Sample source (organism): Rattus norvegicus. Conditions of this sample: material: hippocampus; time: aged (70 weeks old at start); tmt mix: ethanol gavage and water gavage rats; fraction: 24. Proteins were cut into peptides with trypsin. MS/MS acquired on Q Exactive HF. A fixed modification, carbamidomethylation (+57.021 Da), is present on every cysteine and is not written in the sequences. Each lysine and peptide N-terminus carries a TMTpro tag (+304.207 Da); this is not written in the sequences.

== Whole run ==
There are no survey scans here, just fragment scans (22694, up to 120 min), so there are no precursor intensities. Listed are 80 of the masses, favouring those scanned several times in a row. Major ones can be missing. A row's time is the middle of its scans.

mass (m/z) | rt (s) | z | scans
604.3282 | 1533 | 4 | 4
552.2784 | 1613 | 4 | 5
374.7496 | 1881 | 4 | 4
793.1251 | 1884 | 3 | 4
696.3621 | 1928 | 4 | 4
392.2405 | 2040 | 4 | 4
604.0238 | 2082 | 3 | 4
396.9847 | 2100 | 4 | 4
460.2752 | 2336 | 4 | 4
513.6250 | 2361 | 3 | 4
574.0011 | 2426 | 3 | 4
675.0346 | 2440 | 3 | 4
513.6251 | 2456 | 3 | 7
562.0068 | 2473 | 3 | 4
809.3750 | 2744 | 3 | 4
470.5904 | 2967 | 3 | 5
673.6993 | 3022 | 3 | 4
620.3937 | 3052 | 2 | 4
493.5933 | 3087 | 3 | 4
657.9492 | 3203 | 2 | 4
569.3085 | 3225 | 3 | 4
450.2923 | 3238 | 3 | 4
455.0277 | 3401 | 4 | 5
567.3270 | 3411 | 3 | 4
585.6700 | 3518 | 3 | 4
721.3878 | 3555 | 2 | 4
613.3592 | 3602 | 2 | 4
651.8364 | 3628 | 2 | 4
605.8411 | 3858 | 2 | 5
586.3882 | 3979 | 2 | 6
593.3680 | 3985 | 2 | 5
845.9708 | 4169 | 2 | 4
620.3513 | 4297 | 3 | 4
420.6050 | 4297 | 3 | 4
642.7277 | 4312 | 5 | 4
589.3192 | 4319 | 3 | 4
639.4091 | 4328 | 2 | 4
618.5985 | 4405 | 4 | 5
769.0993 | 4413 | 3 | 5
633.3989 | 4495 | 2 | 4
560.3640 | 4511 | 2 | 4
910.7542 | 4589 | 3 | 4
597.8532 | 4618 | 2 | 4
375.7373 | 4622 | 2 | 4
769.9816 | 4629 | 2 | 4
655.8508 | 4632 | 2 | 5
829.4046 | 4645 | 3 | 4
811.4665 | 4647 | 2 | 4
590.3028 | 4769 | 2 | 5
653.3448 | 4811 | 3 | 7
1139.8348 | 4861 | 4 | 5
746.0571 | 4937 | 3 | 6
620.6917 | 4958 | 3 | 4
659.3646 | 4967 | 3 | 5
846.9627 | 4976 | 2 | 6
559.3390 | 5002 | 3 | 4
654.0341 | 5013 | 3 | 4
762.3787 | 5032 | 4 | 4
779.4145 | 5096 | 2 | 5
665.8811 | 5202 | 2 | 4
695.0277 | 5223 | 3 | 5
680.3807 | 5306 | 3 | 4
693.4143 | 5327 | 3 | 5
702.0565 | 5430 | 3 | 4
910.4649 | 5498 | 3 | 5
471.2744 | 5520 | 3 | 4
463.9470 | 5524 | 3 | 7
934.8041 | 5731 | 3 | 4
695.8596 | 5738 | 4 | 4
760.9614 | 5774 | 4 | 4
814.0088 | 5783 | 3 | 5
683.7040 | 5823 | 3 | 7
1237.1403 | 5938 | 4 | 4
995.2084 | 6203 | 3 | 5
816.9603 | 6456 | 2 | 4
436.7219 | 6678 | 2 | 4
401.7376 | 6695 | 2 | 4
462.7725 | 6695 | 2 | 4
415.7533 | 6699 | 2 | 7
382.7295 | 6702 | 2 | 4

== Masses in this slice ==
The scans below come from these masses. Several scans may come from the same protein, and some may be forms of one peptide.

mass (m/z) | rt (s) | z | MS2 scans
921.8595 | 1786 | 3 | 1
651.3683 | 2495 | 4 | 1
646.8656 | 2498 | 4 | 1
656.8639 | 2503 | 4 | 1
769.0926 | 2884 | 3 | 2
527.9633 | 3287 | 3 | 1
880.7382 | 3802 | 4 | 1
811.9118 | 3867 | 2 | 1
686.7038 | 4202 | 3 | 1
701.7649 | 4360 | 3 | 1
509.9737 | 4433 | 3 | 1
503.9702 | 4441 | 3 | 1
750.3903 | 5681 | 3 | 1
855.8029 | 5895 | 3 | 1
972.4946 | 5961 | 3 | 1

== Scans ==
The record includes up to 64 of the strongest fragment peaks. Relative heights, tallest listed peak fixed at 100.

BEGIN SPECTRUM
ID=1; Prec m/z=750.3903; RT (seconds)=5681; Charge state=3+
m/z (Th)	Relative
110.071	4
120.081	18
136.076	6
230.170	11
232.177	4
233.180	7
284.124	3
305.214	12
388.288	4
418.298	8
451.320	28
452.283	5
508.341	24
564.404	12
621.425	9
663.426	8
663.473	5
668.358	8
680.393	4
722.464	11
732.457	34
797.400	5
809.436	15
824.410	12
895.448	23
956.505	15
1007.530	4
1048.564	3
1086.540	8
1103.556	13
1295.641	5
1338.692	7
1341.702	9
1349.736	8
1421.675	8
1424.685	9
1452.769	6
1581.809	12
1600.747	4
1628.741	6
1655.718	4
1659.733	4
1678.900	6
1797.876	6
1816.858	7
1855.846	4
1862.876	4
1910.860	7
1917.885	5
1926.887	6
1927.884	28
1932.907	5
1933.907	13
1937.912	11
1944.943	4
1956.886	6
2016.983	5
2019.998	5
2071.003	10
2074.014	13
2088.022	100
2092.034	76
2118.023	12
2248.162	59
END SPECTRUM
Candidate sequences:
1. FTDEYQLFEELGK with a sodium ion in place of a proton (+21.982 Da) (unlocalised) [90%]
Source protein: Calcium/calmodulin-dependent protein kinase type II subunit delta (Camk2d, P15791)
Identified fragments: {"451.320": "y1", "508.341": "y2", "621.425": "y3", "1048.564": "y6", "1452.769": "y9", "1581.809": "y10", "1797.876": "y12", "452.283": "b1", "668.358": "b3", "797.400": "b4", "1628.741": "b10", "732.457": "y4-H2O", "1600.747": "a10", "120.081": "immonium F", "136.076": "immonium Y", "305.214": "whole tag"}

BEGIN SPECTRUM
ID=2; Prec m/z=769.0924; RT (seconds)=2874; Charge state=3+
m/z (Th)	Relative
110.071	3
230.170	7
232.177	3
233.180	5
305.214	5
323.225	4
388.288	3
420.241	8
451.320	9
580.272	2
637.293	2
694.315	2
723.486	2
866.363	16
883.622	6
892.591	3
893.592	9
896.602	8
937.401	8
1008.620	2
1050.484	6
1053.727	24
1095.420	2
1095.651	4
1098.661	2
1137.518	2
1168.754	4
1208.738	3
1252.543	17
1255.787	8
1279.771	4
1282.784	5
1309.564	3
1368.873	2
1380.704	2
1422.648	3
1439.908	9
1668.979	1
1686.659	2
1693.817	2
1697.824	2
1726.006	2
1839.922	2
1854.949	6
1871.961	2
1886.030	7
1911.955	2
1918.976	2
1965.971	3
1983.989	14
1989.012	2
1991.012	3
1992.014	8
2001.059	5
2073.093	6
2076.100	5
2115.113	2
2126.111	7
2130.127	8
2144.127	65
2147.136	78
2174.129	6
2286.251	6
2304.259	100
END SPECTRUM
Candidate sequences:
1. DCGGGDALSN[Deamidated]GIKK [99%]
Source protein: Oxysterol-binding protein-related protein 1 (Osbpl1a, Q8K4M9)
Identified fragments: {"451.320": "y1", "883.622": "y2", "1053.727": "y4", "1168.754": "y5", "1255.787": "y6", "1368.873": "y7", "1439.908": "y8", "1668.979": "y11", "1726.006": "y12", "1886.030": "y13", "420.241": "b1", "580.272": "b2", "637.293": "b3", "694.315": "b4", "866.363": "b6", "937.401": "b7", "1050.484": "b8", "1137.518": "b9", "1252.543": "b10", "1309.564": "b11", "1422.648": "b12", "1854.949": "b13", "305.214": "whole tag"}

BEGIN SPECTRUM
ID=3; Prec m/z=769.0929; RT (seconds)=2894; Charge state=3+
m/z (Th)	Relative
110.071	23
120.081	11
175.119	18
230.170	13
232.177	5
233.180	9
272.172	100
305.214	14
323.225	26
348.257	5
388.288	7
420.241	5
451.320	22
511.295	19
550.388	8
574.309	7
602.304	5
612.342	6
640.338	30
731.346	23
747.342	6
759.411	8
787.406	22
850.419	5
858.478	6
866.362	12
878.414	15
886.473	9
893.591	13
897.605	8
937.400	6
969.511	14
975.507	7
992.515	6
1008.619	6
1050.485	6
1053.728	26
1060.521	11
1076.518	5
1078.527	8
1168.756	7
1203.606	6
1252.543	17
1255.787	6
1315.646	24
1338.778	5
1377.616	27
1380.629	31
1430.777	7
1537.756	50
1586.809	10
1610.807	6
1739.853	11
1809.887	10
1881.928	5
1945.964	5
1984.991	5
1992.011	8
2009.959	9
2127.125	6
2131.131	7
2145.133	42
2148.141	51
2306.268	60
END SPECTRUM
Same precursor as scan 2 and at about the same time. Shared peaks include scan 2's b6, b7, b8, b10, y1, y4, y5 and y6.
Candidate sequences:
1. DCGGGDALSN[Deamidated]GIKK [90%]
Source protein: Oxysterol-binding protein-related protein 1 (Osbpl1a, Q8K4M9)
Identified fragments: {"451.320": "y1", "1053.728": "y4", "1168.756": "y5", "1255.787": "y6", "420.241": "b1", "866.362": "b6", "937.400": "b7", "1050.485": "b8", "1252.543": "b10", "305.214": "whole tag"}

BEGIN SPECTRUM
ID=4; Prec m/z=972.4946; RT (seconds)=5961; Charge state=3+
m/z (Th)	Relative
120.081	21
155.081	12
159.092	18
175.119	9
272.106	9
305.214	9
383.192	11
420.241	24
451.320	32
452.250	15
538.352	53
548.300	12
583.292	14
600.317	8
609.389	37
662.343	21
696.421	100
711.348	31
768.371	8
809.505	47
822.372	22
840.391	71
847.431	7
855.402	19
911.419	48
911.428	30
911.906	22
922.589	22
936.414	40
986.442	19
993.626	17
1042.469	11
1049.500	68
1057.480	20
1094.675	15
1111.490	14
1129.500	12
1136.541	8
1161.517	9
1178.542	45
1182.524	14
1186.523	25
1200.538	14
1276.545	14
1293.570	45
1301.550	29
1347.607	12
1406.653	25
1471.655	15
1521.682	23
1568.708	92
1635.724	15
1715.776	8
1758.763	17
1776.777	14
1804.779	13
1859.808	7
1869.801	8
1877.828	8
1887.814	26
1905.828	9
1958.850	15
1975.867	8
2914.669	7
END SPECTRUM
Candidate sequences:
1. N[Deamidated]GANCNLEDLDNWTALISASK [99%]
Source protein: Kinase D-interacting substrate of 220 kDa (Kidins220, Q9EQG6)
Identified fragments: {"451.320": "y1", "538.352": "y2", "609.389": "y3", "696.421": "y4", "809.505": "y5", "922.589": "y6", "993.626": "y7", "1094.675": "y8", "420.241": "b1", "548.300": "b3", "662.343": "b4", "822.372": "b5", "936.414": "b6", "1049.500": "b7", "1178.542": "b8", "1293.570": "b9", "1406.653": "b10", "1521.682": "b11", "1635.724": "b12", "1161.517": "b8-NH3", "1276.545": "b9-NH3", "1804.779": "b13-NH3", "1905.828": "b14-NH3", "1975.867": "b15-H2O", "159.092": "immonium W", "305.214": "whole tag"}

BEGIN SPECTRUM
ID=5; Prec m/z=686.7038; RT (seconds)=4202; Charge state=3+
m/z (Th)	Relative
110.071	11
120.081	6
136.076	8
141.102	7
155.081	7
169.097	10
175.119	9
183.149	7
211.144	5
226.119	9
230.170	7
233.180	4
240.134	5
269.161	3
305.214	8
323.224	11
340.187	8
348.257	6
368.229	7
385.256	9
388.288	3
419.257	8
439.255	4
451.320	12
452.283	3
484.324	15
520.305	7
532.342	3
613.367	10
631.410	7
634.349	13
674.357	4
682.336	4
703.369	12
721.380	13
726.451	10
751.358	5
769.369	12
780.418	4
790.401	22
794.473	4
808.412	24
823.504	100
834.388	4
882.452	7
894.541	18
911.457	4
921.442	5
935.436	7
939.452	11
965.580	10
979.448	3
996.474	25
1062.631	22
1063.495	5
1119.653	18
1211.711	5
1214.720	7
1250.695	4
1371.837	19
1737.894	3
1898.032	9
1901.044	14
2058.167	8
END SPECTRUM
Candidate sequences:
1. NTNSSMGPAAPLEVPLR [99%]
Source protein: Tudor and KH domain-containing protein (Tdrkh, A6K2Q7)
Identified fragments: {"175.119": "y1", "385.256": "y3", "484.324": "y4", "613.367": "y5", "726.451": "y6", "823.504": "y7", "894.541": "y8", "965.580": "y9", "1062.631": "y10", "1119.653": "y11", "1250.695": "y12", "419.257": "b1", "520.305": "b2", "634.349": "b3", "721.380": "b4", "808.412": "b5", "939.452": "b6", "996.474": "b7", "368.229": "y3-NH3", "703.369": "b4-H2O", "790.401": "b5-H2O", "921.442": "b6-H2O", "979.448": "b7-NH3", "780.418": "a5", "911.457": "a6", "141.102": "int. PA-CO", "155.081": "int. GP", "169.097": "int. PA", "183.149": "int. PL-CO", "211.144": "int. PL", "226.119": "int. GPA", "240.134": "int. PAA", "340.187": "int. PLE", "439.255": "int. PLEV", "305.214": "whole tag"}

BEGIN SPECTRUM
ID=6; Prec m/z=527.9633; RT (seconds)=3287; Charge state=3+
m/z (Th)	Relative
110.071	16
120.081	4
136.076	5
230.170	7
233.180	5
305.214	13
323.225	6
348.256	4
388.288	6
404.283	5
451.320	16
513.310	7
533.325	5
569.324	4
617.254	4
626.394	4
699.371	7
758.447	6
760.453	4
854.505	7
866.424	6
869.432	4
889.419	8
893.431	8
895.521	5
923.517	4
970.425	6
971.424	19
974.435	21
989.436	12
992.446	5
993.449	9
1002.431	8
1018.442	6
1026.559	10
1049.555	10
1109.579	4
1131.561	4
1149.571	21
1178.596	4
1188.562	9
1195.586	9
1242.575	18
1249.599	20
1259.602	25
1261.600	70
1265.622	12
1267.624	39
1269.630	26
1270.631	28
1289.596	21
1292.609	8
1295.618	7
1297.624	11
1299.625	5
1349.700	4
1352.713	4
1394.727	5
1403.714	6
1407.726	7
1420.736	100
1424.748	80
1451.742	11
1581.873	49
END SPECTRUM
Candidate sequences: no reliable match

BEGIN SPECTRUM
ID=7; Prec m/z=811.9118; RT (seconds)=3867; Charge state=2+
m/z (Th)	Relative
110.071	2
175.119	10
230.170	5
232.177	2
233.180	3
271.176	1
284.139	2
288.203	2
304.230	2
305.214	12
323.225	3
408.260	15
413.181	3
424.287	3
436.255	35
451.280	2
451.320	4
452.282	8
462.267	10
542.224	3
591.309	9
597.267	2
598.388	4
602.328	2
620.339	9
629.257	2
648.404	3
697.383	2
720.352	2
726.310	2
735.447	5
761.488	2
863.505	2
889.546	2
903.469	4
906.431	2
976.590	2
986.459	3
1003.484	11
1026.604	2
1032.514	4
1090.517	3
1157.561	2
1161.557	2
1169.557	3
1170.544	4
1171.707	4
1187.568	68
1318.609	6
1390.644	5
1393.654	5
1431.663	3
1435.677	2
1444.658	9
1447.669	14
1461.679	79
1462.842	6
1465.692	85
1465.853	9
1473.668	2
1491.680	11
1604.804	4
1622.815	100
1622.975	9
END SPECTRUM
Candidate sequences:
1. MPSPWEESSIR [99%]
Source protein: Palmdelphin (Palmd, Q4KM62)
Identified fragments: {"175.119": "y1", "288.203": "y2", "462.267": "y4", "591.309": "y5", "720.352": "y6", "906.431": "y7", "1003.484": "y8", "1090.517": "y9", "1187.568": "y10", "436.255": "b1", "620.339": "b3", "903.469": "b5", "1032.514": "b6", "1161.557": "b7", "271.176": "y2-NH3", "986.459": "y8-NH3", "1169.557": "y10-H2O", "1170.544": "y10-NH3", "602.328": "b3-H2O", "408.260": "a1", "1622.815": "precursor", "413.181": "int. PWE", "542.224": "int. PWEE", "597.267": "int. PSPWE", "629.257": "int. PWEES", "726.310": "int. PSPWEE", "305.214": "whole tag"}

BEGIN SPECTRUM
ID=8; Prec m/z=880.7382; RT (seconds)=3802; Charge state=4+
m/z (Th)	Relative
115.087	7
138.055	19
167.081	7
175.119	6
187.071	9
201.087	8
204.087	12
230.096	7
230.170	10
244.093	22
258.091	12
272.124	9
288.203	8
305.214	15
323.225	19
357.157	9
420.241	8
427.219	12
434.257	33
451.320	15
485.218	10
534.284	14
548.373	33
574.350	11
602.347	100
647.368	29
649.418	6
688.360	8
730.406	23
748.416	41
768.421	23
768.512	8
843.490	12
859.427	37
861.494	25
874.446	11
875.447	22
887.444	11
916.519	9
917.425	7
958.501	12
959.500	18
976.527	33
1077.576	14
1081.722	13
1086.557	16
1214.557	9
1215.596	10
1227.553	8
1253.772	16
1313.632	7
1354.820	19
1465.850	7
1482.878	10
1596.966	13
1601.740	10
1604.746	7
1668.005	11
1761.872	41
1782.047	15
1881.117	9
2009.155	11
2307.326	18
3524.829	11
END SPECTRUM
Candidate sequences:
1. EPAPCVQQPTVEVNALQTGDKTPK [99%]
Source protein: Breast carcinoma-amplified sequence 1 homolog (Bcas1, Q3ZB98)
Identified fragments: {"451.320": "y1", "548.373": "y2", "649.418": "y3", "1081.722": "y4", "1253.772": "y6", "1354.820": "y7", "1482.878": "y8", "2009.155": "y13", "730.406": "y21(4+)", "434.257": "b1", "602.347": "b3", "859.427": "b5", "958.501": "b6", "1086.557": "b7", "1465.850": "y8-NH3", "574.350": "a3", "357.157": "int. PCV", "427.219": "int. PTVE", "485.218": "int. PCVQ", "305.214": "whole tag"}

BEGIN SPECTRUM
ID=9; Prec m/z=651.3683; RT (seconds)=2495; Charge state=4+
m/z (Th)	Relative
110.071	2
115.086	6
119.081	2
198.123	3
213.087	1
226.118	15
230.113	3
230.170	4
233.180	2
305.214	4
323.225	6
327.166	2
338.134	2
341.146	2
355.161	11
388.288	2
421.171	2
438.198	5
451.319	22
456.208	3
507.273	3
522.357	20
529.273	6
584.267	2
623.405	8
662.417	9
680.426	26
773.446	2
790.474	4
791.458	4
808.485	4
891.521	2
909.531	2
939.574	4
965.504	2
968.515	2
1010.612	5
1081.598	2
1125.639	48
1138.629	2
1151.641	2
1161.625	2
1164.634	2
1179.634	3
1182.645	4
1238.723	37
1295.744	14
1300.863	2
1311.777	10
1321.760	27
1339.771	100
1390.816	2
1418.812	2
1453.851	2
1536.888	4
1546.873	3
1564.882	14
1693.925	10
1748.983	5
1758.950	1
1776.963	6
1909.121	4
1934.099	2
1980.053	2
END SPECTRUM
Candidate sequences:
1. SDKADLTPQETQGTAK [99%]
Source protein: Breast carcinoma-amplified sequence 1 homolog (Bcas1, Q3ZB98)
Identified fragments: {"451.319": "y1", "522.357": "y2", "623.405": "y3", "680.426": "y4", "808.485": "y5", "909.531": "y6", "507.273": "b2", "939.574": "b3", "1010.612": "b4", "1125.639": "b5", "1238.723": "b6", "1339.771": "b7", "1564.882": "b9", "1693.925": "b10", "1980.053": "b13", "662.417": "y4-H2O", "790.474": "y5-H2O", "791.458": "y5-NH3", "891.521": "y6-H2O", "1321.760": "b7-H2O", "1418.812": "b8-H2O", "1546.873": "b9-H2O", "1776.963": "b11-H2O", "1311.777": "a7", "1536.888": "a9", "198.123": "int. PQ-CO", "226.118": "int. PQ", "230.113": "int. TQ", "327.166": "int. TPQ", "355.161": "int. PQE", "456.208": "int. TPQE", "584.267": "int. PQETQ", "305.214": "whole tag"}

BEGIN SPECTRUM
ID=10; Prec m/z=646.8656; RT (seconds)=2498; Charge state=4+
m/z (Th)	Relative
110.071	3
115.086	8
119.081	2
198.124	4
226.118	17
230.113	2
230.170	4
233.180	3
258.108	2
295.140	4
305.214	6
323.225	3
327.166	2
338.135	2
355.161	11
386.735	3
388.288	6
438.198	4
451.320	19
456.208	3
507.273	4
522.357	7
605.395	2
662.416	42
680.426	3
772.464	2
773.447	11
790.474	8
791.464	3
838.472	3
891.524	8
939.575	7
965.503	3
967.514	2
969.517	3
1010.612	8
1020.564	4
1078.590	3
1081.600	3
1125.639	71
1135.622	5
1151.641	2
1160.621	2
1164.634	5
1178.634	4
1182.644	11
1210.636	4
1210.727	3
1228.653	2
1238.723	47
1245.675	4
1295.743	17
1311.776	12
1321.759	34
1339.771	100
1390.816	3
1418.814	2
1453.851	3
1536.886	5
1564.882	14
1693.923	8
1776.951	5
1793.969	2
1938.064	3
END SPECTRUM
Against scan 9, the neutral mass is about 18.01 Da lighter. Shared peaks include scan 9's b4, b5, b6, b7, b9, b10, y1 and y2. Moved by the same mass: that scan's y3 to 605.395, y4 to 662.416, y5 to 790.474, y6 to 891.524.
Candidate sequences:
1. SDKADLTPQETQGT[Dehydrated]AK [90%]
Source protein: Breast carcinoma-amplified sequence 1 homolog (Bcas1, Q3ZB98)
Identified fragments: {"451.320": "y1", "522.357": "y2", "605.395": "y3", "662.416": "y4", "790.474": "y5", "891.524": "y6", "1020.564": "y7", "1245.675": "y9", "507.273": "b2", "939.575": "b3", "1010.612": "b4", "1125.639": "b5", "1238.723": "b6", "1339.771": "b7", "1564.882": "b9", "1693.923": "b10", "772.464": "y5-H2O", "773.447": "y5-NH3", "386.735": "y5-H2O(2+)", "1228.653": "y9-NH3", "1321.759": "b7-H2O", "1418.814": "b8-H2O", "1776.951": "b11-H2O", "1210.727": "a6", "1311.776": "a7", "1536.886": "a9", "198.124": "int. PQ-CO", "226.118": "int. PQ", "230.113": "int. TQ", "258.108": "int. QE", "327.166": "int. TPQ", "355.161": "int. PQE", "456.208": "int. TPQE", "305.214": "whole tag"}

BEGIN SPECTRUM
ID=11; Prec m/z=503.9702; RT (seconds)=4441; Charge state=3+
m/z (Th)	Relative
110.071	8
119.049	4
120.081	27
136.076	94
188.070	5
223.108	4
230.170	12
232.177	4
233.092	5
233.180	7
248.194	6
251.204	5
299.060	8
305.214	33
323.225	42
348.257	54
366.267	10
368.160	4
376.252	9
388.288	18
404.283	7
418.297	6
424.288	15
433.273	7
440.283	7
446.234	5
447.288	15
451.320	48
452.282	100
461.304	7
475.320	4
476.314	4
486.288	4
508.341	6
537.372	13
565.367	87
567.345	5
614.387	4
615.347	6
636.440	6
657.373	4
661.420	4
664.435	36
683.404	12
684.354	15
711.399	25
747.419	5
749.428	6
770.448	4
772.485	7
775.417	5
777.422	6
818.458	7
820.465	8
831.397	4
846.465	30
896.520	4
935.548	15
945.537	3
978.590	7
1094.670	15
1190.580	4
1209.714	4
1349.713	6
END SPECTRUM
Candidate sequences:
1. FIVYS[Dehydrated]YK [90%]
Source protein: Glia maturation factor beta (Gmfb, Q63228)
Identified fragments: {"451.320": "y1", "614.387": "y2", "683.404": "y3", "846.465": "y4", "945.537": "y5", "452.282": "b1", "565.367": "b2", "664.435": "b3", "896.520": "b5", "424.288": "a1", "537.372": "a2", "636.440": "a3", "233.092": "int. YS[Dehydrated]", "120.081": "immonium F", "136.076": "immonium Y", "305.214": "whole tag"}

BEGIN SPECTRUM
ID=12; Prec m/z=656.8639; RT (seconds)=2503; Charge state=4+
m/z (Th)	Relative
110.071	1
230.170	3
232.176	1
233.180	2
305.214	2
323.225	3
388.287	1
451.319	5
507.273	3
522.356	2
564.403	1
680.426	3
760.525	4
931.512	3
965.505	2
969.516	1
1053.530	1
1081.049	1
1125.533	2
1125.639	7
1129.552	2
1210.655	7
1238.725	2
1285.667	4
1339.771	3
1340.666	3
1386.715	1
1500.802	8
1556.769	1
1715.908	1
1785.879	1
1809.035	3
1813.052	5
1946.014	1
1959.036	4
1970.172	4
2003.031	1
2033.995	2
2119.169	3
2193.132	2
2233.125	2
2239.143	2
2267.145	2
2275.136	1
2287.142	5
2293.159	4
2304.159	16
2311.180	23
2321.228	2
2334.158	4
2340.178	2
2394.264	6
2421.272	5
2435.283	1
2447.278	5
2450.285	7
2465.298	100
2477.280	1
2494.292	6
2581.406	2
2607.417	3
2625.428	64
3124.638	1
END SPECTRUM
Candidate sequences:
1. SDKADLTPQETQGTAK with a sodium ion in place of a proton (+21.982 Da); the site is not settled [40%]
Source protein: Breast carcinoma-amplified sequence 1 homolog (Bcas1, Q3ZB98), if the peptide is right
Identified fragments: {"451.319": "y1", "522.356": "y2", "680.426": "y4", "1285.667": "y9", "1386.715": "y10", "507.273": "b2", "1125.639": "b5", "1238.725": "b6", "1339.771": "b7", "1715.908": "b10", "305.214": "whole tag"}

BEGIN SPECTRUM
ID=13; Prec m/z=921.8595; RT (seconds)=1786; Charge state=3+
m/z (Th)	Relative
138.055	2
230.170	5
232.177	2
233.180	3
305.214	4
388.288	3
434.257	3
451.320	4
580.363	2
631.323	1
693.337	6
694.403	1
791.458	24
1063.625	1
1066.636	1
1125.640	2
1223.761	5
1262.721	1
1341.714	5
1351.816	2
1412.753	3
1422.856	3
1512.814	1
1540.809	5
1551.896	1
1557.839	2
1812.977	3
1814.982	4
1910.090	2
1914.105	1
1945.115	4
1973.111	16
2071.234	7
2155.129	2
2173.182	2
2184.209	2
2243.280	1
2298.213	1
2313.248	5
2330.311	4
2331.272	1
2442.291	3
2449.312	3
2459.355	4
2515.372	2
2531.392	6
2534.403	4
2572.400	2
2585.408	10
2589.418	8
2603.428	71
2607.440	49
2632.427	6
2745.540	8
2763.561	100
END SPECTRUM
Candidate sequences:
1. ESGDKSEAQKPNEK [99%]
Source protein: Hypoxia up-regulated protein 1 (Hyou1, Q63617)
Identified fragments: {"451.320": "y1", "580.363": "y2", "694.403": "y3", "791.458": "y4", "1223.761": "y5", "1351.816": "y6", "1422.856": "y7", "1551.896": "y8", "2071.234": "y10", "2243.280": "y12", "2330.311": "y13", "434.257": "b1", "693.337": "b4", "1125.640": "b5", "1341.714": "b7", "1412.753": "b8", "1540.809": "b9", "1973.111": "b10", "2184.209": "b12", "2313.248": "b13", "1512.814": "a9", "1945.115": "a10", "2763.561": "precursor", "305.214": "whole tag"}

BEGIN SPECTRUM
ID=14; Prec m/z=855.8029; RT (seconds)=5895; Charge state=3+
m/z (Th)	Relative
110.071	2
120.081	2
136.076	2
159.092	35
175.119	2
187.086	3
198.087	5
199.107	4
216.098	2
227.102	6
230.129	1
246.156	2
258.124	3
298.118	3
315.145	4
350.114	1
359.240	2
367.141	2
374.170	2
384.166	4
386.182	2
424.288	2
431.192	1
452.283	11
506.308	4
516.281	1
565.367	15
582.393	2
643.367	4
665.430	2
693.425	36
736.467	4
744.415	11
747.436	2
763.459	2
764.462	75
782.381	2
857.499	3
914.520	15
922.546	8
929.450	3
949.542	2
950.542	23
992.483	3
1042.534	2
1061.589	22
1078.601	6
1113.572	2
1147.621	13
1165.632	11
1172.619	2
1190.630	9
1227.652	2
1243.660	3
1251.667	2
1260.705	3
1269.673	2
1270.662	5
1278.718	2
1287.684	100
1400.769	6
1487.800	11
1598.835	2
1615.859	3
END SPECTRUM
Candidate sequences:
1. FIQAWQSLPEFGITHFIAR [99%]
Source protein: FERM domain containing kindlin 2 (Fermt2, A0A8I6G699)
Identified fragments: {"175.119": "y1", "246.156": "y2", "359.240": "y3", "506.308": "y4", "643.367": "y5", "744.415": "y6", "857.499": "y7", "914.520": "y8", "1061.589": "y9", "1190.630": "y10", "1287.684": "y11", "1400.769": "y12", "1487.800": "y13", "1615.859": "y14", "452.283": "b1", "565.367": "b2", "693.425": "b3", "764.462": "b4", "950.542": "b5", "1078.601": "b6", "1165.632": "b7", "1278.718": "b8", "1172.619": "y10-H2O", "1269.673": "y11-H2O", "1270.662": "y11-NH3", "1598.835": "y14-NH3", "747.436": "b4-NH3", "1147.621": "b7-H2O", "1260.705": "b8-H2O", "424.288": "a1", "665.430": "a3", "736.467": "a4", "922.546": "a5", "198.087": "int. QS-H2O", "199.107": "int. PE-CO", "216.098": "int. QS", "227.102": "int. PE", "230.129": "int. AW-CO", "258.124": "int. AW", "315.145": "int. WQ", "374.170": "int. PEF", "386.182": "int. QAW", "431.192": "int. PEFG", "110.071": "immonium H", "120.081": "immonium F", "159.092": "immonium W"}

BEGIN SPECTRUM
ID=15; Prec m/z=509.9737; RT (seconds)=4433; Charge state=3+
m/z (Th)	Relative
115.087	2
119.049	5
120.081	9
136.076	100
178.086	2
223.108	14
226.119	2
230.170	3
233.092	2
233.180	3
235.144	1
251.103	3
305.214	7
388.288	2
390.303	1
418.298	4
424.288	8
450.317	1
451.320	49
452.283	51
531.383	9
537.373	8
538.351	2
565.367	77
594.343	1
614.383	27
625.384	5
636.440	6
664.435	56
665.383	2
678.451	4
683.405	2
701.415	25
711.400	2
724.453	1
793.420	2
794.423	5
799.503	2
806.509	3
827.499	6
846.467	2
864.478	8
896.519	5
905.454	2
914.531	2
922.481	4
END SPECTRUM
Against scan 11, the neutral mass is about 18.01 Da heavier. Shared peaks include that scan's b1, b2, b3, y1 and y2. Moved by the same mass: that scan's b5 to 914.531, y3 to 701.415, y4 to 864.478.
Candidate sequences:
1. FIVYSYK [99%]
Source protein: Glia maturation factor beta (Gmfb, Q63228)
Identified fragments: {"451.320": "y1", "614.383": "y2", "701.415": "y3", "864.478": "y4", "452.283": "b1", "565.367": "b2", "664.435": "b3", "827.499": "b4", "914.531": "b5", "683.405": "y3-H2O", "846.467": "y4-H2O", "896.519": "b5-H2O", "424.288": "a1", "537.373": "a2", "636.440": "a3", "799.503": "a4", "223.108": "int. YS-CO", "233.092": "int. YS-H2O", "251.103": "int. YS", "120.081": "immonium F", "136.076": "immonium Y", "305.214": "whole tag"}

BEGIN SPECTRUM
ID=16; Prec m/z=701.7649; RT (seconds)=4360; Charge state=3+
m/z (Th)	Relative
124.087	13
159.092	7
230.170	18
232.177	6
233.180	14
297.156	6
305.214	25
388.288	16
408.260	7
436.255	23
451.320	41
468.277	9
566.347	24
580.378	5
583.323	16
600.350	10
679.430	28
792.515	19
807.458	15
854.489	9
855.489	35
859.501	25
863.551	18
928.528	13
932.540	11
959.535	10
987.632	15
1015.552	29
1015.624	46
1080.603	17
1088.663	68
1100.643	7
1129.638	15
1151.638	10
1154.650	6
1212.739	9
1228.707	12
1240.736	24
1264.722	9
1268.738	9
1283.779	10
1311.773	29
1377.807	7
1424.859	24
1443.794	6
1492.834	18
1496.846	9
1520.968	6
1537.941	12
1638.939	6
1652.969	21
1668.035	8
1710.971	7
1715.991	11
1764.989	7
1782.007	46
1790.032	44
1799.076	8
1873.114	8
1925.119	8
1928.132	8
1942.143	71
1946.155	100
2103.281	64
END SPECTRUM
Candidate sequences:
1. MFKPQALLDK [99%]
Source protein: FERM domain containing kindlin 2 (Fermt2, A0A8I6G699)
Identified fragments: {"451.320": "y1", "566.347": "y2", "679.430": "y3", "792.515": "y4", "863.551": "y5", "1088.663": "y7", "1520.968": "y8", "1668.035": "y9", "436.255": "b1", "583.323": "b2", "1015.624": "b3", "1240.736": "b5", "1311.773": "b6", "1424.859": "b7", "1537.941": "b8", "1652.969": "b9", "408.260": "a1", "987.632": "a3", "1212.739": "a5", "1283.779": "a6", "2103.281": "precursor", "297.156": "int. PQA", "305.214": "whole tag"}

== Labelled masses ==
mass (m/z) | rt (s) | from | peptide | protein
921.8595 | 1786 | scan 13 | ESGDKSEAQKPNEK | Hyou1
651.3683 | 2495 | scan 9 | SDKADLTPQETQGTAK | Bcas1
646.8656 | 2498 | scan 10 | SDKADLTPQETQGT[Dehydrated]AK | Bcas1
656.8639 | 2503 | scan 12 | SDKADLTPQETQGTAK with a sodium ion in place of a proton (+21.982 Da); the site is not settled (only a guess) | Bcas1, if the peptide is right
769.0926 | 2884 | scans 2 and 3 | DCGGGDALSN[Deamidated]GIKK | Osbpl1a
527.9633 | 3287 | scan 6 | unknown | -
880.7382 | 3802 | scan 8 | EPAPCVQQPTVEVNALQTGDKTPK | Bcas1
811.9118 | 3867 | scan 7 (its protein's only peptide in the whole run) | MPSPWEESSIR | Palmd (rests on one peptide)
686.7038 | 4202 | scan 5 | NTNSSMGPAAPLEVPLR | Tdrkh
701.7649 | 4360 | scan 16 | MFKPQALLDK | Fermt2
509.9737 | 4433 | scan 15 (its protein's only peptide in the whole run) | FIVYSYK | Gmfb (rests on one peptide)
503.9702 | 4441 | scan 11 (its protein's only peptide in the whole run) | FIVYS[Dehydrated]YK | Gmfb (rests on one peptide)
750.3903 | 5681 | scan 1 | FTDEYQLFEELGK with a sodium ion in place of a proton (+21.982 Da) (unlocalised) | Camk2d
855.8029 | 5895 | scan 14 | FIQAWQSLPEFGITHFIAR | Fermt2
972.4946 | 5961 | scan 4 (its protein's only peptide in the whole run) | N[Deamidated]GANCNLEDLDNWTALISASK | Kidins220 (rests on one peptide)

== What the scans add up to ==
- Scans 8, 9 and 10: 2 peptides of Breast carcinoma-amplified sequence 1 homolog (Bcas1, Q3ZB98). These scans cover residues 323-338 and 526-549 of its 589 residues. Scan 12 may belong here too.
- Scans 14 and 16: 2 peptides of FERM domain containing kindlin 2 (Fermt2, A0A8I6G699). These scans cover residues 483-492 and 805-823 of its 927 residues.